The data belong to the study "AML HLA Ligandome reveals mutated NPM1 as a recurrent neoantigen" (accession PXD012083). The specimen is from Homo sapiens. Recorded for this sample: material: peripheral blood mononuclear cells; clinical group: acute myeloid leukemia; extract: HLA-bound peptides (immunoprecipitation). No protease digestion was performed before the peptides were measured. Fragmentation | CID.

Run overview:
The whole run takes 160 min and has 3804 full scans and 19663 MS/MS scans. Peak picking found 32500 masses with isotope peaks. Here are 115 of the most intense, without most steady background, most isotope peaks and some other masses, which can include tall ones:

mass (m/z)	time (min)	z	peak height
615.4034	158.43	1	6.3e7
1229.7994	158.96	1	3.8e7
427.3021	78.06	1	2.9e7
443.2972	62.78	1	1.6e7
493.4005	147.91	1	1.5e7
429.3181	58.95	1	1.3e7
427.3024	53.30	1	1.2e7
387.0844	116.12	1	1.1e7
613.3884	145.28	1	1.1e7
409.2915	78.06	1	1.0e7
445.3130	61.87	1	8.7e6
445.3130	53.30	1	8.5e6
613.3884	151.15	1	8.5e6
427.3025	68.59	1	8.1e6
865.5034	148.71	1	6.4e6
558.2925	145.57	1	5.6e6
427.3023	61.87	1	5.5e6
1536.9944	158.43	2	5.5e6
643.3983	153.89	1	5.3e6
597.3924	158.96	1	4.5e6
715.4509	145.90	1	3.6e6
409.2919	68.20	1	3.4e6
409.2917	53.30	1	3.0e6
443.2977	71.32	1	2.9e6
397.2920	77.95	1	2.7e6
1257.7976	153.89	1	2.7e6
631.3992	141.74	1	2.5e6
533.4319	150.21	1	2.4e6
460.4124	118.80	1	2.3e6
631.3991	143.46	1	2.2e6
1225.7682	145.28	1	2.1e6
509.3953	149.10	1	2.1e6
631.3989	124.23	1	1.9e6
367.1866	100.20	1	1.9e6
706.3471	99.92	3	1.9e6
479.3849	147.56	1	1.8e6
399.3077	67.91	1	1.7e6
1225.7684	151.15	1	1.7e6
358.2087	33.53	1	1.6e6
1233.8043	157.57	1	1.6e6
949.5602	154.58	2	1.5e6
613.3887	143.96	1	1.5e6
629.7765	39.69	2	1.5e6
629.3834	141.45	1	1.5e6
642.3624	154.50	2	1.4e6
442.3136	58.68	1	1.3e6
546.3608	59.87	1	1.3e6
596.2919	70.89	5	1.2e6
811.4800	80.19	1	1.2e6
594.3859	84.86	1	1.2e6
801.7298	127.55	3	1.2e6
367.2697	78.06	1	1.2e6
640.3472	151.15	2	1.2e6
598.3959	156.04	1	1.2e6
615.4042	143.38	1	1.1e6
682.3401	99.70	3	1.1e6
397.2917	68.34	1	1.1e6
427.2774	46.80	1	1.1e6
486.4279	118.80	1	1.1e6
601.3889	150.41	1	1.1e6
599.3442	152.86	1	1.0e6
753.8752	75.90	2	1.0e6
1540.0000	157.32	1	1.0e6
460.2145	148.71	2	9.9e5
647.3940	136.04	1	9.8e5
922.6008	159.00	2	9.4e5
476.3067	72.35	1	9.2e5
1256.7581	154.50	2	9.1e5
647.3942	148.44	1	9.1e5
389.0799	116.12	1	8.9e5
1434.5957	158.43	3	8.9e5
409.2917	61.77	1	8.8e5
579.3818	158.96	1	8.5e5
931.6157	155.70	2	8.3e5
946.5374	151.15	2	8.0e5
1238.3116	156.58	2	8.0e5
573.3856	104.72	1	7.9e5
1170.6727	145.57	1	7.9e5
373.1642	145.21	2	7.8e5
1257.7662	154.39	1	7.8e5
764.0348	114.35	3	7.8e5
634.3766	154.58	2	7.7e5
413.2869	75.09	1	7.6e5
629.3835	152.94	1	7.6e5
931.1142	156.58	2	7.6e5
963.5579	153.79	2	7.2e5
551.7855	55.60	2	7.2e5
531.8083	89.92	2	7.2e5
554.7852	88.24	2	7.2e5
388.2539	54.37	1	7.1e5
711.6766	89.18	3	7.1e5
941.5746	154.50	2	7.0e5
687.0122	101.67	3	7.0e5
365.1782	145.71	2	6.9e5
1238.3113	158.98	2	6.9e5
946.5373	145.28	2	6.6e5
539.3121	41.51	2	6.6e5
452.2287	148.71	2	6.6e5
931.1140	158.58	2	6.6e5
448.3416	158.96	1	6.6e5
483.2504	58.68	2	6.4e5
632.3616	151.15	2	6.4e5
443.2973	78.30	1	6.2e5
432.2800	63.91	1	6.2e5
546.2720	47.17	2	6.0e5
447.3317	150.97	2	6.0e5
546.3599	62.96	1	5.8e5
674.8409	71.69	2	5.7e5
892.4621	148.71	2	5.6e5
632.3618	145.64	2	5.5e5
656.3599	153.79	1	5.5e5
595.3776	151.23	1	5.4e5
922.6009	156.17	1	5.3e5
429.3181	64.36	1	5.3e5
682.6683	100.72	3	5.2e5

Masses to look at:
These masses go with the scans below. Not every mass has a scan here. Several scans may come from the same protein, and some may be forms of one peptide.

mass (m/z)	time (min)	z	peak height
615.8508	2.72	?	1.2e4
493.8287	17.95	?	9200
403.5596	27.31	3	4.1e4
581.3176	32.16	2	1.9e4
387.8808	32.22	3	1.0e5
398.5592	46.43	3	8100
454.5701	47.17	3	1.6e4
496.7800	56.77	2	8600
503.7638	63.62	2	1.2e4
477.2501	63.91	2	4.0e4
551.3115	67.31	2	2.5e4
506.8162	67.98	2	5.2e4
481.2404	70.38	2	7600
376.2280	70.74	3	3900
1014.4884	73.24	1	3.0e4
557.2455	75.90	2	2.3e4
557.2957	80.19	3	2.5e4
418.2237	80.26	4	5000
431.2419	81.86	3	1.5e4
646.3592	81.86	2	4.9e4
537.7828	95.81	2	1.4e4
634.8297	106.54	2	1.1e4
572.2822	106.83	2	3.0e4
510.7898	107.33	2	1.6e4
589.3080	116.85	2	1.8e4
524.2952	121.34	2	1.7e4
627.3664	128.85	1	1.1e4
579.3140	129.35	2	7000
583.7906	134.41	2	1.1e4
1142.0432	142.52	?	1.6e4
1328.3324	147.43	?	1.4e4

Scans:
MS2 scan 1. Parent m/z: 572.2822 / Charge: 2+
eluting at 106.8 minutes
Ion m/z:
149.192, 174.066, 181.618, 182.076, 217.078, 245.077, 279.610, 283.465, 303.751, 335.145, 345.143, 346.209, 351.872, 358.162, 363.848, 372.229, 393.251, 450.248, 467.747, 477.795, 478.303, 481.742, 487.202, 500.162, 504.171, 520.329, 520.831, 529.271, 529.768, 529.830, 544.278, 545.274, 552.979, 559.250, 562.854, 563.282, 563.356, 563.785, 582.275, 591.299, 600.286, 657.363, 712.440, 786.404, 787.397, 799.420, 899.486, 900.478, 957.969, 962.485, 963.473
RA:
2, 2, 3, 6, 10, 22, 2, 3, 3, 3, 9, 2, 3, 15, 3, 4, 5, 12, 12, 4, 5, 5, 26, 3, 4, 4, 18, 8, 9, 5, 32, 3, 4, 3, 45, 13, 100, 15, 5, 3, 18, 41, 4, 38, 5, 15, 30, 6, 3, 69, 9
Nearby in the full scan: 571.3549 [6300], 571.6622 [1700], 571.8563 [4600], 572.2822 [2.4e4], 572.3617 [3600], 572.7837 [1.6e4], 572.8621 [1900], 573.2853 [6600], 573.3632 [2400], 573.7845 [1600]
Assigned peaks:
217.078: a2
245.077: b2
345.143: y2
358.162: b3
450.248: y7²⁺
481.742: b8²⁺
487.202: b4
544.278: y4
563.282: precursor-H2O²⁺
563.785: precursor-H2O²⁺ iso1
582.275: b5-H2O
600.286: b5
657.363: y5
786.404: y6
799.420: b7
899.486: y7
962.485: b8
Best candidate: DELEIKAYY
Match confidence: confident, 99%
Other candidates: none

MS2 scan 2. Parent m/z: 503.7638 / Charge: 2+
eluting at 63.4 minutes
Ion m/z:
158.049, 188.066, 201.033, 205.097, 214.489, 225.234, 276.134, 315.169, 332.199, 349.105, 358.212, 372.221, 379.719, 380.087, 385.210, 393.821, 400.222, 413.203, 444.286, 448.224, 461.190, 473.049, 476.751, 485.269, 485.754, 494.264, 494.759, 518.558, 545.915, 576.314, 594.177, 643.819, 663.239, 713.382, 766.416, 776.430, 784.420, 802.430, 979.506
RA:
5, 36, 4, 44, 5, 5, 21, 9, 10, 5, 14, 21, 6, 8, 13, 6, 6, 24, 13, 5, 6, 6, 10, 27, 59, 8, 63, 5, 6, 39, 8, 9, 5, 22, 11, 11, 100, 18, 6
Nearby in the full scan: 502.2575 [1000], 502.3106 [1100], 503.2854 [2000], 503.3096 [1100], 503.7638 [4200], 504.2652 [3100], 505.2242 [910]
Assigned peaks:
205.097: y1
276.134: y2
372.221: int(KTAA)
413.203: b4-H2O
494.759: precursor-H2O²⁺
576.314: y5
713.382: b7-H2O
776.430: y7
784.420: b8-H2O
802.430: b8
Best candidate: ETTVKTAAW
Match confidence: confident, 99%
Other candidates: none

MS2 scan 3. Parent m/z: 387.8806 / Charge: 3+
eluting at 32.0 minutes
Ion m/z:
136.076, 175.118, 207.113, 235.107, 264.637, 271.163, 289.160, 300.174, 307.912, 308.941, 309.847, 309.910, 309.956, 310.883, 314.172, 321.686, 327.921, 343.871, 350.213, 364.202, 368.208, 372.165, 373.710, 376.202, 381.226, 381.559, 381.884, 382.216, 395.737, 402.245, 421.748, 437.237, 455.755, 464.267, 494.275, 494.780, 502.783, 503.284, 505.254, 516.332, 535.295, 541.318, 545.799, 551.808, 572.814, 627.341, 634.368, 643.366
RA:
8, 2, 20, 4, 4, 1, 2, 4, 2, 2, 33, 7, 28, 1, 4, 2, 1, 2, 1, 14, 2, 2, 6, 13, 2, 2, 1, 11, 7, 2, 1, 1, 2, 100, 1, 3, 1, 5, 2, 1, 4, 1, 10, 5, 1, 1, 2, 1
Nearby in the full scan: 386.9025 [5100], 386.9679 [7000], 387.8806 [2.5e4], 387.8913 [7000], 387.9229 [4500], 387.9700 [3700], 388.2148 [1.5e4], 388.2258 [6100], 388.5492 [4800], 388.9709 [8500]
Assigned peaks:
136.076: immonium Y
175.118: y1
207.113: a2
235.107: b2
264.637: b4²⁺
289.160: y2
309.847: y7³⁺
314.172: b5²⁺
364.202: y8³⁺
372.165: b3
381.884: precursor-H2O³⁺
395.737: y6²⁺
437.237: b7²⁺
455.755: y7-NH3²⁺
464.267: y7²⁺
535.295: y4
545.799: y8²⁺
627.341: b5
634.368: y5
Best candidate: AYHRVFVNR
Match confidence: confident, 99%
Other candidates: none

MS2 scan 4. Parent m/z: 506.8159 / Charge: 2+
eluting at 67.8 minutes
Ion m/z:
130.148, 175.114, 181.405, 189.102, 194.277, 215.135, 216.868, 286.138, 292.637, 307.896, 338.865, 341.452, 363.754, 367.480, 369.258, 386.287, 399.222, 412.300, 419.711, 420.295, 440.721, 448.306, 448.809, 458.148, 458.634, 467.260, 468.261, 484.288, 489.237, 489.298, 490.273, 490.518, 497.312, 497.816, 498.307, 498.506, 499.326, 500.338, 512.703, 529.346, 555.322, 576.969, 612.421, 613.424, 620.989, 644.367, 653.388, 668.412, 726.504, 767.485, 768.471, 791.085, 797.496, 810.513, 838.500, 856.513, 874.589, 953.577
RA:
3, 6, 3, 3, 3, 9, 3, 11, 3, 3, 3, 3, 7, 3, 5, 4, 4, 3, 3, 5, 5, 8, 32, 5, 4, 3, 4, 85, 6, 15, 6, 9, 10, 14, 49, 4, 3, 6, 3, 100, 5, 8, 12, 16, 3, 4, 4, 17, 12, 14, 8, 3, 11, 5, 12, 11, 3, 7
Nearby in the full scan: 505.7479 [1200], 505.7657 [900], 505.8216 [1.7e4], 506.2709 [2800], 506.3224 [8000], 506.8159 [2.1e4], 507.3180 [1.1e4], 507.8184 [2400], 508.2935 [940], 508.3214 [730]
Assigned peaks:
369.258: b3
399.222: int(VLDA)
467.260: b4-NH3
484.288: b4
497.816: precursor-H2O²⁺
498.307: precursor-NH3²⁺
529.346: y5
555.322: b5
644.367: y6
668.412: b6
767.485: b7
810.513: a8
838.500: b8
856.513: y8
Best candidate: RVLDALVAR
Match confidence: confident, 99%
Other candidates: none

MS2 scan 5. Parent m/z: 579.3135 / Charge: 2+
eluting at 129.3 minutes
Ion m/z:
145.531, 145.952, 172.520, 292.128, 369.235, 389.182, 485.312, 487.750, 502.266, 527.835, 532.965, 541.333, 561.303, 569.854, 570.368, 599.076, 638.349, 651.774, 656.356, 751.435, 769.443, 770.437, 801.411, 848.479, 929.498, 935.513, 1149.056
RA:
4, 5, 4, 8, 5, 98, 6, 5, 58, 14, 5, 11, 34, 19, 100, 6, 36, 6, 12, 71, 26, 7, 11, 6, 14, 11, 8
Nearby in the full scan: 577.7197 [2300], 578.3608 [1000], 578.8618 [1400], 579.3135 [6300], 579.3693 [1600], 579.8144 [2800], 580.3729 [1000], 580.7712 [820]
Assigned peaks:
292.128: y2
389.182: y3
502.266: y4
638.349: b6-H2O
656.356: b6
751.435: b7-H2O
769.443: b7
801.411: y7
848.479: b8-H2O
929.498: y8
935.513: b9-H2O
Best candidate: EVKLGELPSW
Match confidence: confident, 99%
Other candidates: none

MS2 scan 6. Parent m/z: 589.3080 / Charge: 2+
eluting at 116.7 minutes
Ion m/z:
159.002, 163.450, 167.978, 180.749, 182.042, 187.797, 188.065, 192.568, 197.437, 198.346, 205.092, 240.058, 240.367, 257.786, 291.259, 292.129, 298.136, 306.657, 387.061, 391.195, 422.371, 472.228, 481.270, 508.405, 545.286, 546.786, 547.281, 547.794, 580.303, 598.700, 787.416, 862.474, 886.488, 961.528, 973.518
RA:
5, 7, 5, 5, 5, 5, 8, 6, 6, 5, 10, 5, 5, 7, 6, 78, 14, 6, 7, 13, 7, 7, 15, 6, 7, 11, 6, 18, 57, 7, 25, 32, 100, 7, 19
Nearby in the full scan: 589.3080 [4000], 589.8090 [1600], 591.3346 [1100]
Assigned peaks:
292.129: y2
298.136: b3-H2O
391.195: y3
481.270: y8²⁺
545.286: b5
580.303: precursor-H2O²⁺
787.416: b7
862.474: y7
886.488: b8
961.528: y8
973.518: b9
Best candidate: DTVTKELVSW
Match confidence: confident, 99%
Other candidates: none

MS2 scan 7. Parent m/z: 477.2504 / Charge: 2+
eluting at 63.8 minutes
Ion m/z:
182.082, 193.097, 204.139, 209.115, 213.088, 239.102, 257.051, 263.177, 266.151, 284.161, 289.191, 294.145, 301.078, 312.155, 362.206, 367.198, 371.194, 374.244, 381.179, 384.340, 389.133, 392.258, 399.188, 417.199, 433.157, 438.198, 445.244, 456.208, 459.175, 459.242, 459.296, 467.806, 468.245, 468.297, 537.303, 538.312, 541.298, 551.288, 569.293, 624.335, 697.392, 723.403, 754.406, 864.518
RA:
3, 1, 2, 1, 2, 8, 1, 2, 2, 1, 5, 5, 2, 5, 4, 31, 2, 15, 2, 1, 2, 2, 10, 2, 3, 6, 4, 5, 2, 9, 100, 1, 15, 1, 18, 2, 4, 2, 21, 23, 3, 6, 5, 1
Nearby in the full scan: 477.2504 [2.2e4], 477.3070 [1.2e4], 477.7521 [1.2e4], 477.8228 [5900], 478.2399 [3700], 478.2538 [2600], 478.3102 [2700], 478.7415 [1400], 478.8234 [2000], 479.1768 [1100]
Assigned peaks:
182.082: y1
213.088: b2-H2O
239.102: y2
312.155: b3-H2O
362.206: y7²⁺
367.198: y3
399.188: b4-H2O
417.199: b4
456.208: b5-H2O
468.245: precursor-H2O²⁺
537.303: y5
569.293: b6-H2O
624.335: y6
697.392: b7-H2O
723.403: y7
754.406: b8-H2O
Best candidate: ETVSGLKGY
Match confidence: confident, 99%
Other candidates: none

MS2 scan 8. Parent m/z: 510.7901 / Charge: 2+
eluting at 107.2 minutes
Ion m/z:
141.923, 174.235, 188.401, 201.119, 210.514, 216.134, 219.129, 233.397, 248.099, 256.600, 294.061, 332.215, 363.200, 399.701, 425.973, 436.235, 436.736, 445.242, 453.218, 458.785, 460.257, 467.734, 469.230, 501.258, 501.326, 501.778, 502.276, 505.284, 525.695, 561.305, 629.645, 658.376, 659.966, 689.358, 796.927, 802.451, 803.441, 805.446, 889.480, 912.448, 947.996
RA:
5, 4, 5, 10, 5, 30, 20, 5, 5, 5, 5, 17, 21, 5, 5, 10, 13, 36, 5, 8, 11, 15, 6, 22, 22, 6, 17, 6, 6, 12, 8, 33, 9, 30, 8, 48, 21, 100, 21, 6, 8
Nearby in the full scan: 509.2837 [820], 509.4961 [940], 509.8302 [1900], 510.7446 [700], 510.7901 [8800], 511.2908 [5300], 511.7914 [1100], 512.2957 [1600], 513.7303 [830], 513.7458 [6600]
Assigned peaks:
216.134: b2
332.215: y3
363.200: b3
436.235: b8-H2O²⁺
436.736: b8-NH3²⁺
445.242: b8²⁺
460.257: b4
501.778: precursor-H2O²⁺
502.276: precursor-NH3²⁺
561.305: b5
658.376: y6
689.358: b6
802.451: b7
805.446: y7
889.480: b8
Best candidate: SKFPTQISL
Match confidence: confident, 99%
Other candidates: none

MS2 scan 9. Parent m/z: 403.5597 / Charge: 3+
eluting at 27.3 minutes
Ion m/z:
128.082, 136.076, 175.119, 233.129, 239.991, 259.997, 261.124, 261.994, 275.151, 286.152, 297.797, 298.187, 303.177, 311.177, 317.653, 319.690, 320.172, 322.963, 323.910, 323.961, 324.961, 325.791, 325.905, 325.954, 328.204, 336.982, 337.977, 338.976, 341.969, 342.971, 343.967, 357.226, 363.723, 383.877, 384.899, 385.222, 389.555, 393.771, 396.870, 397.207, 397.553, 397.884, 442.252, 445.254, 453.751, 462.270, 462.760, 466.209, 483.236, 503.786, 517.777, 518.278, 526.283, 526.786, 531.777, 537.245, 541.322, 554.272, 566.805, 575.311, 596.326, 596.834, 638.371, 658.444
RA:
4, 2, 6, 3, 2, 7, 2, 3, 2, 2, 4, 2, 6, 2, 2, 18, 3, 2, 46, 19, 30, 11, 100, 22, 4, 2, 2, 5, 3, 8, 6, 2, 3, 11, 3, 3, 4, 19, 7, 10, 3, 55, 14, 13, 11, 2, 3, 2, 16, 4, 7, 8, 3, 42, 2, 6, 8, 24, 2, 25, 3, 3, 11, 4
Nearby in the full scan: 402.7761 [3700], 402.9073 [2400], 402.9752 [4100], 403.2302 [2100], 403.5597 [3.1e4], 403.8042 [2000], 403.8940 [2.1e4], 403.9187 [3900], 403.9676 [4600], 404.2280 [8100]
Assigned peaks:
136.076: immonium Y
175.119: y1
286.152: y2-NH3
303.177: y2
317.653: b5-NH3²⁺
319.690: y5-NH3²⁺
320.172: b2
328.204: y5²⁺
363.723: y6²⁺
397.553: precursor-H2O³⁺
397.884: precursor-NH3³⁺
442.252: y3-NH3
445.254: y7²⁺
453.751: b7²⁺
466.209: b3-NH3
483.236: b3
517.777: b8²⁺
518.278: b8²⁺ iso1
526.786: y8²⁺
537.245: b4-NH3
541.322: y4-NH3
554.272: b4
638.371: y5-NH3
Best candidate: RYYAPVRQR
Match confidence: confident, 99%
Other candidates: none

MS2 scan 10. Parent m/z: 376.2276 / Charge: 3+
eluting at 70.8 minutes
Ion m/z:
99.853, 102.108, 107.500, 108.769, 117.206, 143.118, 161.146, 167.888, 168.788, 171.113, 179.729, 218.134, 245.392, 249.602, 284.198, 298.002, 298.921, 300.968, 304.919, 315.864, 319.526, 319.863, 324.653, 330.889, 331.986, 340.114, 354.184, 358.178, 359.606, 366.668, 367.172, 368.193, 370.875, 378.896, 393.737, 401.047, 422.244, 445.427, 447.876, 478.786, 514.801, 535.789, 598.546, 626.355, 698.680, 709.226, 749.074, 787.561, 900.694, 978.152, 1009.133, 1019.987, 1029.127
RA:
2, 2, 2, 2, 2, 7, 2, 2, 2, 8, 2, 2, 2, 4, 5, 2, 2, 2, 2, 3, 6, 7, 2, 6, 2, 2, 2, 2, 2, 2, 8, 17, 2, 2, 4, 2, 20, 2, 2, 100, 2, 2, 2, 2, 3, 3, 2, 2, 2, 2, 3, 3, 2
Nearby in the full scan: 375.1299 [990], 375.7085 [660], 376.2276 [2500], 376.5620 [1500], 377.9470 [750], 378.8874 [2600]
Assigned peaks:
143.118: a2
171.113: b2
284.198: b3
319.526: y9³⁺
393.737: y7²⁺
422.244: y8²⁺
478.786: y9²⁺
626.355: b7
Best candidate: AVIGGIDGRLR
Match confidence: probable, 90%
Other candidates: none

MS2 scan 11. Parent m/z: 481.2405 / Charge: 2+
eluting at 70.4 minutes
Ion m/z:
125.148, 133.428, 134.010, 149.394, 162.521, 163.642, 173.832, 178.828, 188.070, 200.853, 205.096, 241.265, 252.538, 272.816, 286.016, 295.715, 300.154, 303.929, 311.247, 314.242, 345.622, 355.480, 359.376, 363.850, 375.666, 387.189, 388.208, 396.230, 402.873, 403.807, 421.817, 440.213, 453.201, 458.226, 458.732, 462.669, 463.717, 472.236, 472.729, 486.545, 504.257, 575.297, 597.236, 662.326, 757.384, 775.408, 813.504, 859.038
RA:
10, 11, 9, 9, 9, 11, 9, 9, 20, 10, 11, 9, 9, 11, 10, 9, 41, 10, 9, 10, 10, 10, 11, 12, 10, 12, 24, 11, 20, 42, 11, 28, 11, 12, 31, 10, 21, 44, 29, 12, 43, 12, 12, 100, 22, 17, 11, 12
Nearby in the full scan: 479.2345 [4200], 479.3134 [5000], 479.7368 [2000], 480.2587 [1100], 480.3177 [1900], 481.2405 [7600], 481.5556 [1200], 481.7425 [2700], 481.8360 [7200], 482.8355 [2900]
Assigned peaks:
205.096: y1
300.154: b3
387.189: b4
388.208: y7²⁺
440.213: b5-H2O
458.226: b5
472.236: precursor-H2O²⁺
472.729: precursor-NH3²⁺
504.257: y4
575.297: y5
662.326: y6
757.384: b8
775.408: y7
Best candidate: DAISAGKNW
Match confidence: confident, 99%
Other candidates: none

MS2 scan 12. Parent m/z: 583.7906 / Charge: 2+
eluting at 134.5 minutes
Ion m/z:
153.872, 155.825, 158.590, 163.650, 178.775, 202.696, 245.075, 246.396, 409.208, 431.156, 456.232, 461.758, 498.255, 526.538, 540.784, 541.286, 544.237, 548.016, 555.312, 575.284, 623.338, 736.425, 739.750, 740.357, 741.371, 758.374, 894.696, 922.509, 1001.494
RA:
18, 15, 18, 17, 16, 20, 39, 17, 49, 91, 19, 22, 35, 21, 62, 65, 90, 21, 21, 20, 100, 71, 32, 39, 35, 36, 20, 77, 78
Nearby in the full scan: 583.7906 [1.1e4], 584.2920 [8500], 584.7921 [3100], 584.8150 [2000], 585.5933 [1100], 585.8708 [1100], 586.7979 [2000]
Assigned peaks:
245.075: b2
409.208: y3
431.156: b3
461.758: y7²⁺
544.237: b4
575.284: precursor-NH3²⁺
623.338: y5
736.425: y6
740.357: b6-H2O
758.374: b6
922.509: y7
1001.494: b8
Best candidate: DEWITIDKF
Match confidence: confident, 99%
Other candidates: none

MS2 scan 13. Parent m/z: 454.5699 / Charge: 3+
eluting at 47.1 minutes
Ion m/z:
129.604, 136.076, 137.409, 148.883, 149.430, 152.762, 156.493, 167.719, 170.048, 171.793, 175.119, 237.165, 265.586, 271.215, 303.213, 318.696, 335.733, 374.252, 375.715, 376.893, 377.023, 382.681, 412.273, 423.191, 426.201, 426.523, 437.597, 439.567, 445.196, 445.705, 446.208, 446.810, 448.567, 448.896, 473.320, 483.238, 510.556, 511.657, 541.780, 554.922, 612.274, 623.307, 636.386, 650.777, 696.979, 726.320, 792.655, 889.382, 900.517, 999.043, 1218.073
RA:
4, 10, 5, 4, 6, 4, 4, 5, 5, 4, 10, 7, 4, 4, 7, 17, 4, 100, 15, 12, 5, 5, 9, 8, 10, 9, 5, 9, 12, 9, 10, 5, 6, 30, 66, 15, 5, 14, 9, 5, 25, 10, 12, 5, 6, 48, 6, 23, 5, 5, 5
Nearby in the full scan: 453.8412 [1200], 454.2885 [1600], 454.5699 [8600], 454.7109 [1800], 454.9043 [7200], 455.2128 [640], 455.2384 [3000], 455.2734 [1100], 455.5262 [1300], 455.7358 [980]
Assigned peaks:
136.076: immonium Y
175.119: y1
237.165: y4²⁺
303.213: y2
318.696: y5²⁺
374.252: y3
375.715: y6²⁺
445.196: b6²⁺
448.567: precursor-H2O³⁺
448.896: precursor-NH3³⁺
473.320: y4
483.238: b3
612.274: b4
636.386: y5
726.320: b5
889.382: b6
Best candidate: RYYENYVAKR
Match confidence: confident, 99%
Other candidates: none

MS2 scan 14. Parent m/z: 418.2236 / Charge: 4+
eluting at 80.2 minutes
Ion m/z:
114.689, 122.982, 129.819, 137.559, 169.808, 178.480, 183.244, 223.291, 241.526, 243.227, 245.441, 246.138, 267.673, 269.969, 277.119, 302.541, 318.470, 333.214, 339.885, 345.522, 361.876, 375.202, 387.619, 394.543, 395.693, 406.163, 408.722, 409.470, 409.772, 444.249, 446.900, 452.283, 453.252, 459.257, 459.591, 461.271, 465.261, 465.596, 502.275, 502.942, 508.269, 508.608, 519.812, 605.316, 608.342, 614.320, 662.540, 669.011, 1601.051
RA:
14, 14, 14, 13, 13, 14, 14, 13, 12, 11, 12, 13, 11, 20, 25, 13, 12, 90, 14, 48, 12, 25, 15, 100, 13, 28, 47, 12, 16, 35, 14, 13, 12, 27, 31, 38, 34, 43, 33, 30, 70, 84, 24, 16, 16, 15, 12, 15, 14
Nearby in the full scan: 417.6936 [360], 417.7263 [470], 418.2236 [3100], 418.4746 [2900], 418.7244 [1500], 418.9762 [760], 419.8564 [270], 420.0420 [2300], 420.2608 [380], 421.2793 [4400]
Assigned peaks:
277.119: b2
333.214: y3
406.163: b3
444.249: y4-NH3
461.271: y4
465.261: y12³⁺
465.596: y12³⁺ iso1
508.269: y13³⁺
508.608: y13³⁺ iso1
605.316: b10²⁺
608.342: y5
Best candidate: FEEMRKAGIFQSVK
Match confidence: probable, 90%
Other candidates: none

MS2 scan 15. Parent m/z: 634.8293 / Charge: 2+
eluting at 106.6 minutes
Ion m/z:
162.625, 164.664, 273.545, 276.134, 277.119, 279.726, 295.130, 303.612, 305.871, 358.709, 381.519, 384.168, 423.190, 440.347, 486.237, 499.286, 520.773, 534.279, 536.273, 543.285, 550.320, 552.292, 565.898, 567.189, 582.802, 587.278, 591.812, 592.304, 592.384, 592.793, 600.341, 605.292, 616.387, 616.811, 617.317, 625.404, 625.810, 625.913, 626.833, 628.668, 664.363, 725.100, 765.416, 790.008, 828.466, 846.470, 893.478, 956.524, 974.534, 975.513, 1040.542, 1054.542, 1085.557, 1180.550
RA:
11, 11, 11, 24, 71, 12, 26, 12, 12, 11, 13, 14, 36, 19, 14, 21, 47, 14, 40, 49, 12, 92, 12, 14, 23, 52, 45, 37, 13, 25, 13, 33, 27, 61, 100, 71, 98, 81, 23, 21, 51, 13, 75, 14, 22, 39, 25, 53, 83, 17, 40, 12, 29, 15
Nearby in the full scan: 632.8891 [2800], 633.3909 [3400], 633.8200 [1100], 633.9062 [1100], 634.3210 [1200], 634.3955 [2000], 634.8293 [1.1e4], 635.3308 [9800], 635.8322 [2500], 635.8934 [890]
Assigned peaks:
276.134: int(FQ)
277.119: y2-H2O
295.130: y2
423.190: y3
486.237: b4-H2O
499.286: int(KIQE)
520.773: y8²⁺
536.273: y4
543.285: b9-H2O²⁺
552.292: b9²⁺
587.278: b5-H2O
605.292: b5
664.363: y5
765.416: y6
828.466: b7-H2O
846.470: b7
893.478: y7
956.524: b8-H2O
974.534: b8
1040.542: y8
1085.557: b9-H2O
Best candidate: EVFQTKIQEF
Match confidence: confident, 99%
Other candidates: none

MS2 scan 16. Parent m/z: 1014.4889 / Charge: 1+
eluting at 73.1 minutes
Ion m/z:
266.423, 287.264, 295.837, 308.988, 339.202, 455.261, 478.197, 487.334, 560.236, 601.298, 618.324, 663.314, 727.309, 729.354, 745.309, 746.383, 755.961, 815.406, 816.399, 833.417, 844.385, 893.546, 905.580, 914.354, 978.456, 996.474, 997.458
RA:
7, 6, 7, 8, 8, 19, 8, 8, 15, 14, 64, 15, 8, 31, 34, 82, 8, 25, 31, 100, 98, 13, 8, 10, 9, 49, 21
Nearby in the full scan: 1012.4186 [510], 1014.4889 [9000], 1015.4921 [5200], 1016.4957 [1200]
Assigned peaks:
455.261: b5
560.236: y4
601.298: b6-NH3
618.324: b6
727.309: y6-H2O
729.354: b7-NH3
745.309: y6
746.383: b7
815.406: b8-H2O
833.417: b8
844.385: y7
996.474: precursor-H2O
997.458: precursor-NH3
Best candidate: AVVGQYQSY
Match confidence: confident, 99%
Other candidates: none

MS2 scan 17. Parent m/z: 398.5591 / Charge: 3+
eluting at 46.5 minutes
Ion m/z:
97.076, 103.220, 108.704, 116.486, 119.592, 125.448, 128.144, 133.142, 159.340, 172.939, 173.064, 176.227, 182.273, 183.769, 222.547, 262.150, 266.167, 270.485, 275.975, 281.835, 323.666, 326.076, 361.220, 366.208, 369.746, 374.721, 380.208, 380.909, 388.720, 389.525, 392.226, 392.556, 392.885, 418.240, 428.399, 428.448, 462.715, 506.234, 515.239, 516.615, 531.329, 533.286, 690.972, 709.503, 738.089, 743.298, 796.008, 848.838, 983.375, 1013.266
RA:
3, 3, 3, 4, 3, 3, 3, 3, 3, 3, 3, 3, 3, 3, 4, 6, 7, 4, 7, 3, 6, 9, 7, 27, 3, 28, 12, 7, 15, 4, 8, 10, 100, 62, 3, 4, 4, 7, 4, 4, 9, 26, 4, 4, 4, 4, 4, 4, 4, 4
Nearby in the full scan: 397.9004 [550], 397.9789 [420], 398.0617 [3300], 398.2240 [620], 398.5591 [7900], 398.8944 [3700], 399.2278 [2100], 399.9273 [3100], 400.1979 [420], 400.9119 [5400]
Assigned peaks:
262.150: y2
266.167: y5²⁺
323.666: b6-NH3²⁺
361.220: y3
380.208: b7-NH3²⁺
388.720: b7²⁺
392.556: precursor-H2O³⁺
392.885: precursor-NH3³⁺
418.240: y4
531.329: y5
533.286: y10²⁺
Best candidate: KSKDGFLGVSR
Match confidence: confident, 99%
Other candidates: none

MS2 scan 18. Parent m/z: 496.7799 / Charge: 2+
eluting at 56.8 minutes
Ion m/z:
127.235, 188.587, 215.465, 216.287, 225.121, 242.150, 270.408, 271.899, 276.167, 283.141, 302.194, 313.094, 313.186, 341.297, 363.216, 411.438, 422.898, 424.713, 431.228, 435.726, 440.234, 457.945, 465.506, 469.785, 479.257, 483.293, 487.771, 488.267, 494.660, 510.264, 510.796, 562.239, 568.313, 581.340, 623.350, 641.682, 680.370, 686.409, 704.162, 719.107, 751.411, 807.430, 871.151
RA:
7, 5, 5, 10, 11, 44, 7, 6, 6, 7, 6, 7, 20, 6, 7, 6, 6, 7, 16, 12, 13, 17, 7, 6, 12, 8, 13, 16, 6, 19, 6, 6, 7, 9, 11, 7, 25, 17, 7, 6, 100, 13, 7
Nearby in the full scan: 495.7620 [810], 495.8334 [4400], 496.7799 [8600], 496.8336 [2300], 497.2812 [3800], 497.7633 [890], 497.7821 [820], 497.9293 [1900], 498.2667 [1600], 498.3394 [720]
Assigned peaks:
225.121: b2-NH3
242.150: b2
276.167: y2
313.186: b3
431.228: y8-H2O²⁺
440.234: y8²⁺
483.293: b5
487.771: precursor-H2O²⁺
488.267: precursor-NH3²⁺
510.264: y4
623.350: y5
680.370: y6
751.411: y7
Best candidate: IQAGIYATR
Match confidence: confident, 99%
Other candidates: none

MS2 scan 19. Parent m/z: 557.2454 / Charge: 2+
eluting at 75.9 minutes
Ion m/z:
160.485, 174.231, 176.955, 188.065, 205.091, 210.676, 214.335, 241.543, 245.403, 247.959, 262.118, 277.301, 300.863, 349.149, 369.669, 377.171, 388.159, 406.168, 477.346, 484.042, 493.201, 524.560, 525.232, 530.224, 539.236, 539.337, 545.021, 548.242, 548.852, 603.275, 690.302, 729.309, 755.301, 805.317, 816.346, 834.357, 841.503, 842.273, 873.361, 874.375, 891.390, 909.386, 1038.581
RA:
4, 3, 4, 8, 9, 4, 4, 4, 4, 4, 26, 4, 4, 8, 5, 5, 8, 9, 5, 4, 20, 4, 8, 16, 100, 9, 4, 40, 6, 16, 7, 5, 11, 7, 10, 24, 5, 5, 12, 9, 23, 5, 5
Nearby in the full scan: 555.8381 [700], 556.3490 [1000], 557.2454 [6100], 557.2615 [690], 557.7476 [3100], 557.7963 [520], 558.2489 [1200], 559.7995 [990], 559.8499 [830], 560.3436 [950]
Assigned peaks:
262.118: y2
349.149: y3
388.159: y4-H2O
406.168: y4
493.201: y5
548.242: precursor-H2O²⁺
603.275: b5-H2O
690.302: b6-H2O
755.301: y7
834.357: b8-H2O
891.390: b9-H2O
909.386: b9
Best candidate: ETKFDSGSGW
Match confidence: confident, 99%
Other candidates: none

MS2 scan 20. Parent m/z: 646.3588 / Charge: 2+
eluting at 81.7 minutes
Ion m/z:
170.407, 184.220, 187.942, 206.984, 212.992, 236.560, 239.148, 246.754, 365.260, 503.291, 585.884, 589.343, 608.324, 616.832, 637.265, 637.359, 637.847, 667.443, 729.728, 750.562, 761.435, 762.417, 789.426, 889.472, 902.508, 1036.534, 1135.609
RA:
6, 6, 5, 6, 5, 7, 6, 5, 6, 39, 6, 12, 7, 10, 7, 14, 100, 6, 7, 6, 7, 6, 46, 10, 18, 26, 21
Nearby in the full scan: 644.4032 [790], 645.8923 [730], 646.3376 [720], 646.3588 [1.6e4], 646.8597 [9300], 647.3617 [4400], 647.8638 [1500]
Assigned peaks:
239.148: b2-NH3
503.291: y4
589.343: b5
637.359: precursor-H2O²⁺
637.847: precursor-NH3²⁺
789.426: b7
889.472: y8
902.508: b8
1036.534: y9
1135.609: y10
Best candidate: RVFSVAELQSR
Match confidence: confident, 99%
Other candidates: none

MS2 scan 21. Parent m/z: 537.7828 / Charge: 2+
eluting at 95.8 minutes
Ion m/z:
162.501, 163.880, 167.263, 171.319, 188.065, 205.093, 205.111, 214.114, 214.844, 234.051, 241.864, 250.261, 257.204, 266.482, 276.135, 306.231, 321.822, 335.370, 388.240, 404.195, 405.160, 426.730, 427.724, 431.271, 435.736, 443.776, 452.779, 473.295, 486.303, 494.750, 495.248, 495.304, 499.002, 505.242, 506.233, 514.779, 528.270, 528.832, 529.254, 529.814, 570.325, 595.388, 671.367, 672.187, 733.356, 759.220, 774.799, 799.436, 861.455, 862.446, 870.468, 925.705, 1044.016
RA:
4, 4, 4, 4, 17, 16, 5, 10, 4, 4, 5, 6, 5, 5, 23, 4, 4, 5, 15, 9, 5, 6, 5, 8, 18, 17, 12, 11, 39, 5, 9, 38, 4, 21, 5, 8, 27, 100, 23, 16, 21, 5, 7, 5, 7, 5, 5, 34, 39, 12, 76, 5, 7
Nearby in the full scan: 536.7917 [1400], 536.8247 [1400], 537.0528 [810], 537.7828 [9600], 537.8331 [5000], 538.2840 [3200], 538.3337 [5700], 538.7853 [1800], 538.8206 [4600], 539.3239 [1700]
Assigned peaks:
276.135: y2
404.195: y3
426.730: b8-H2O²⁺
435.736: b8²⁺
505.242: y4
570.325: b5
671.367: b6
733.356: y6
799.436: b7
861.455: y7
870.468: b8
Best candidate: NVKDLTQAW
Match confidence: confident, 99%
Other candidates: none

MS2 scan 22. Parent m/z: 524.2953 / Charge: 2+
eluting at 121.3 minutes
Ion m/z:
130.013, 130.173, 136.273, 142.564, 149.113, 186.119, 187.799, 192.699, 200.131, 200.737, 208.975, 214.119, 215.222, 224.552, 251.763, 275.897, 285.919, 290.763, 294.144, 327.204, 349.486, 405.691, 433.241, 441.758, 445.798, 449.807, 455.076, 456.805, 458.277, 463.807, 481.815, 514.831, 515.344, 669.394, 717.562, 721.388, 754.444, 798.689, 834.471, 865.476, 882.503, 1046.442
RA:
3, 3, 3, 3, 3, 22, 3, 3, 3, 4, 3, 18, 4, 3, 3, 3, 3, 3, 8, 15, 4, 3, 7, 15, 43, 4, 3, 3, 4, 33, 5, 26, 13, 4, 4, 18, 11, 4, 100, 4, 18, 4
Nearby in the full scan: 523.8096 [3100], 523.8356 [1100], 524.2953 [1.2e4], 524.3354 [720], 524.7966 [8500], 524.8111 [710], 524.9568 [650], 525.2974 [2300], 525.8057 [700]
Assigned peaks:
214.119: b2
294.144: y2
327.204: b3
433.241: b8-NH3²⁺
441.758: b8²⁺
721.388: y6
754.444: b7
834.471: y7
865.476: b8-NH3
882.503: b8
Best candidate: NVIDKLAQF
Match confidence: confident, 98%
Other candidates: none

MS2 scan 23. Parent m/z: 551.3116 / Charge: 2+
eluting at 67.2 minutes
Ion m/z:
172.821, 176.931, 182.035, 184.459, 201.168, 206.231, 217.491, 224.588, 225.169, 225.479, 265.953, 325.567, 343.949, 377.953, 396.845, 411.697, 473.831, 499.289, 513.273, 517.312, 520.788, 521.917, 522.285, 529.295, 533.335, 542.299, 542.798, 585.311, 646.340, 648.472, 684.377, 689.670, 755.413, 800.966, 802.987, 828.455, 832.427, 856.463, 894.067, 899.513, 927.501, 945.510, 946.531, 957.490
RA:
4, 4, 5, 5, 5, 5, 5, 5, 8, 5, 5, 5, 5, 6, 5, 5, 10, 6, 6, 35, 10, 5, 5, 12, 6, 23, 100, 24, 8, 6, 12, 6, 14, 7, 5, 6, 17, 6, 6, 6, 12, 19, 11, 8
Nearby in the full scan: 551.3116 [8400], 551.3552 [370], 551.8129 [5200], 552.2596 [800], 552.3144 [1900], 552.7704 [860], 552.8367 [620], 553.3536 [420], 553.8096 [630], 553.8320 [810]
Assigned peaks:
499.289: y5-H2O
517.312: y5
542.299: precursor-H2O²⁺
542.798: precursor-NH3²⁺
585.311: b4
646.340: y6
684.377: b5
755.413: b6
832.427: y7
856.463: b7
927.501: b8
945.510: y8
Best candidate: RLWEVATAR
Match confidence: confident, 99%
Other candidates: none

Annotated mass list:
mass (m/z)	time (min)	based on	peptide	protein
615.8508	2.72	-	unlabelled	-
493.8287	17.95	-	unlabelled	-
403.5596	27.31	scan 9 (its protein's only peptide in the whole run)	RYYAPVRQR	ZMYM3 (rests on one peptide)
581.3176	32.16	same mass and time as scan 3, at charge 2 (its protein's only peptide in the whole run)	AYHRVFVNR	NT5C2 (rests on one peptide)
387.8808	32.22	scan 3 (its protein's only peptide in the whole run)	AYHRVFVNR	NT5C2 (rests on one peptide)
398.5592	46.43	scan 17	KSKDGFLGVSR	SELENON
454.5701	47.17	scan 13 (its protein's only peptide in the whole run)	RYYENYVAKR	RNF41 (rests on one peptide)
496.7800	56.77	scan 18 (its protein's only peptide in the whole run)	IQAGIYATR	SORD (rests on one peptide)
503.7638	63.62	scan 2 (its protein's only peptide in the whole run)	ETTVKTAAW	TAPBPL (rests on one peptide)
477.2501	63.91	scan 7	ETVSGLKGY	CPSF1
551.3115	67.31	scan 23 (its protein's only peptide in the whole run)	RLWEVATAR	BOP1 (rests on one peptide)
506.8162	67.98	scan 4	RVLDALVAR	TRAPPC5
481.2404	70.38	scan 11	DAISAGKNW	CHERP
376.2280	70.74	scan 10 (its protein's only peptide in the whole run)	AVIGGIDGRLR	HERC2 (rests on one peptide)
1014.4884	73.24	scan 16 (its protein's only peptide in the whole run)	AVVGQYQSY	H6PD (rests on one peptide)
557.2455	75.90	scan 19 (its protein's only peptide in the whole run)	ETKFDSGSGW	MSRB3 (rests on one peptide)
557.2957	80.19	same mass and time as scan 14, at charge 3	FEEMRKAGIFQSVK	COX6C
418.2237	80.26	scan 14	FEEMRKAGIFQSVK	COX6C
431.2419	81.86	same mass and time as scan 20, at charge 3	RVFSVAELQSR	TRAPPC5
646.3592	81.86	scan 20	RVFSVAELQSR	TRAPPC5
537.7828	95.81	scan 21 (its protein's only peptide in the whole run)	NVKDLTQAW	MTOR (rests on one peptide)
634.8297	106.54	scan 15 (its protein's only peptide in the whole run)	EVFQTKIQEF	MAD1L1 (rests on one peptide)
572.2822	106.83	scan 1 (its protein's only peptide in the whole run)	DELEIKAYY	INTS11 (rests on one peptide)
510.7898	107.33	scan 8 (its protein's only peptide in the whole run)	SKFPTQISL	TRIM24 (rests on one peptide)
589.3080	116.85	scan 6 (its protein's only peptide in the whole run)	DTVTKELVSW	TBC1D31 (rests on one peptide)
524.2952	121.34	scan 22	NVIDKLAQF	CHERP
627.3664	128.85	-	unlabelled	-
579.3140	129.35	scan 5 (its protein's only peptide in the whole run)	EVKLGELPSW	ATP5MF (rests on one peptide)
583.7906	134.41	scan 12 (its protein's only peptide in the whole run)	DEWITIDKF	TARBP1 (rests on one peptide)
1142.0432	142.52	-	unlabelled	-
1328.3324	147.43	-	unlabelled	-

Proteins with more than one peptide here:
- Scans 4 and 20: 2 peptides of Trafficking protein particle complex subunit 5 (TRAPPC5, Q8IUR0). These scans cover residues 43-53 and 64-72 of its 188 residues.
- Scans 11 and 22: 2 peptides of Calcium homeostasis endoplasmic reticulum protein (CHERP, Q8IWX8). These scans cover residues 14-22 and 171-179 of its 916 residues.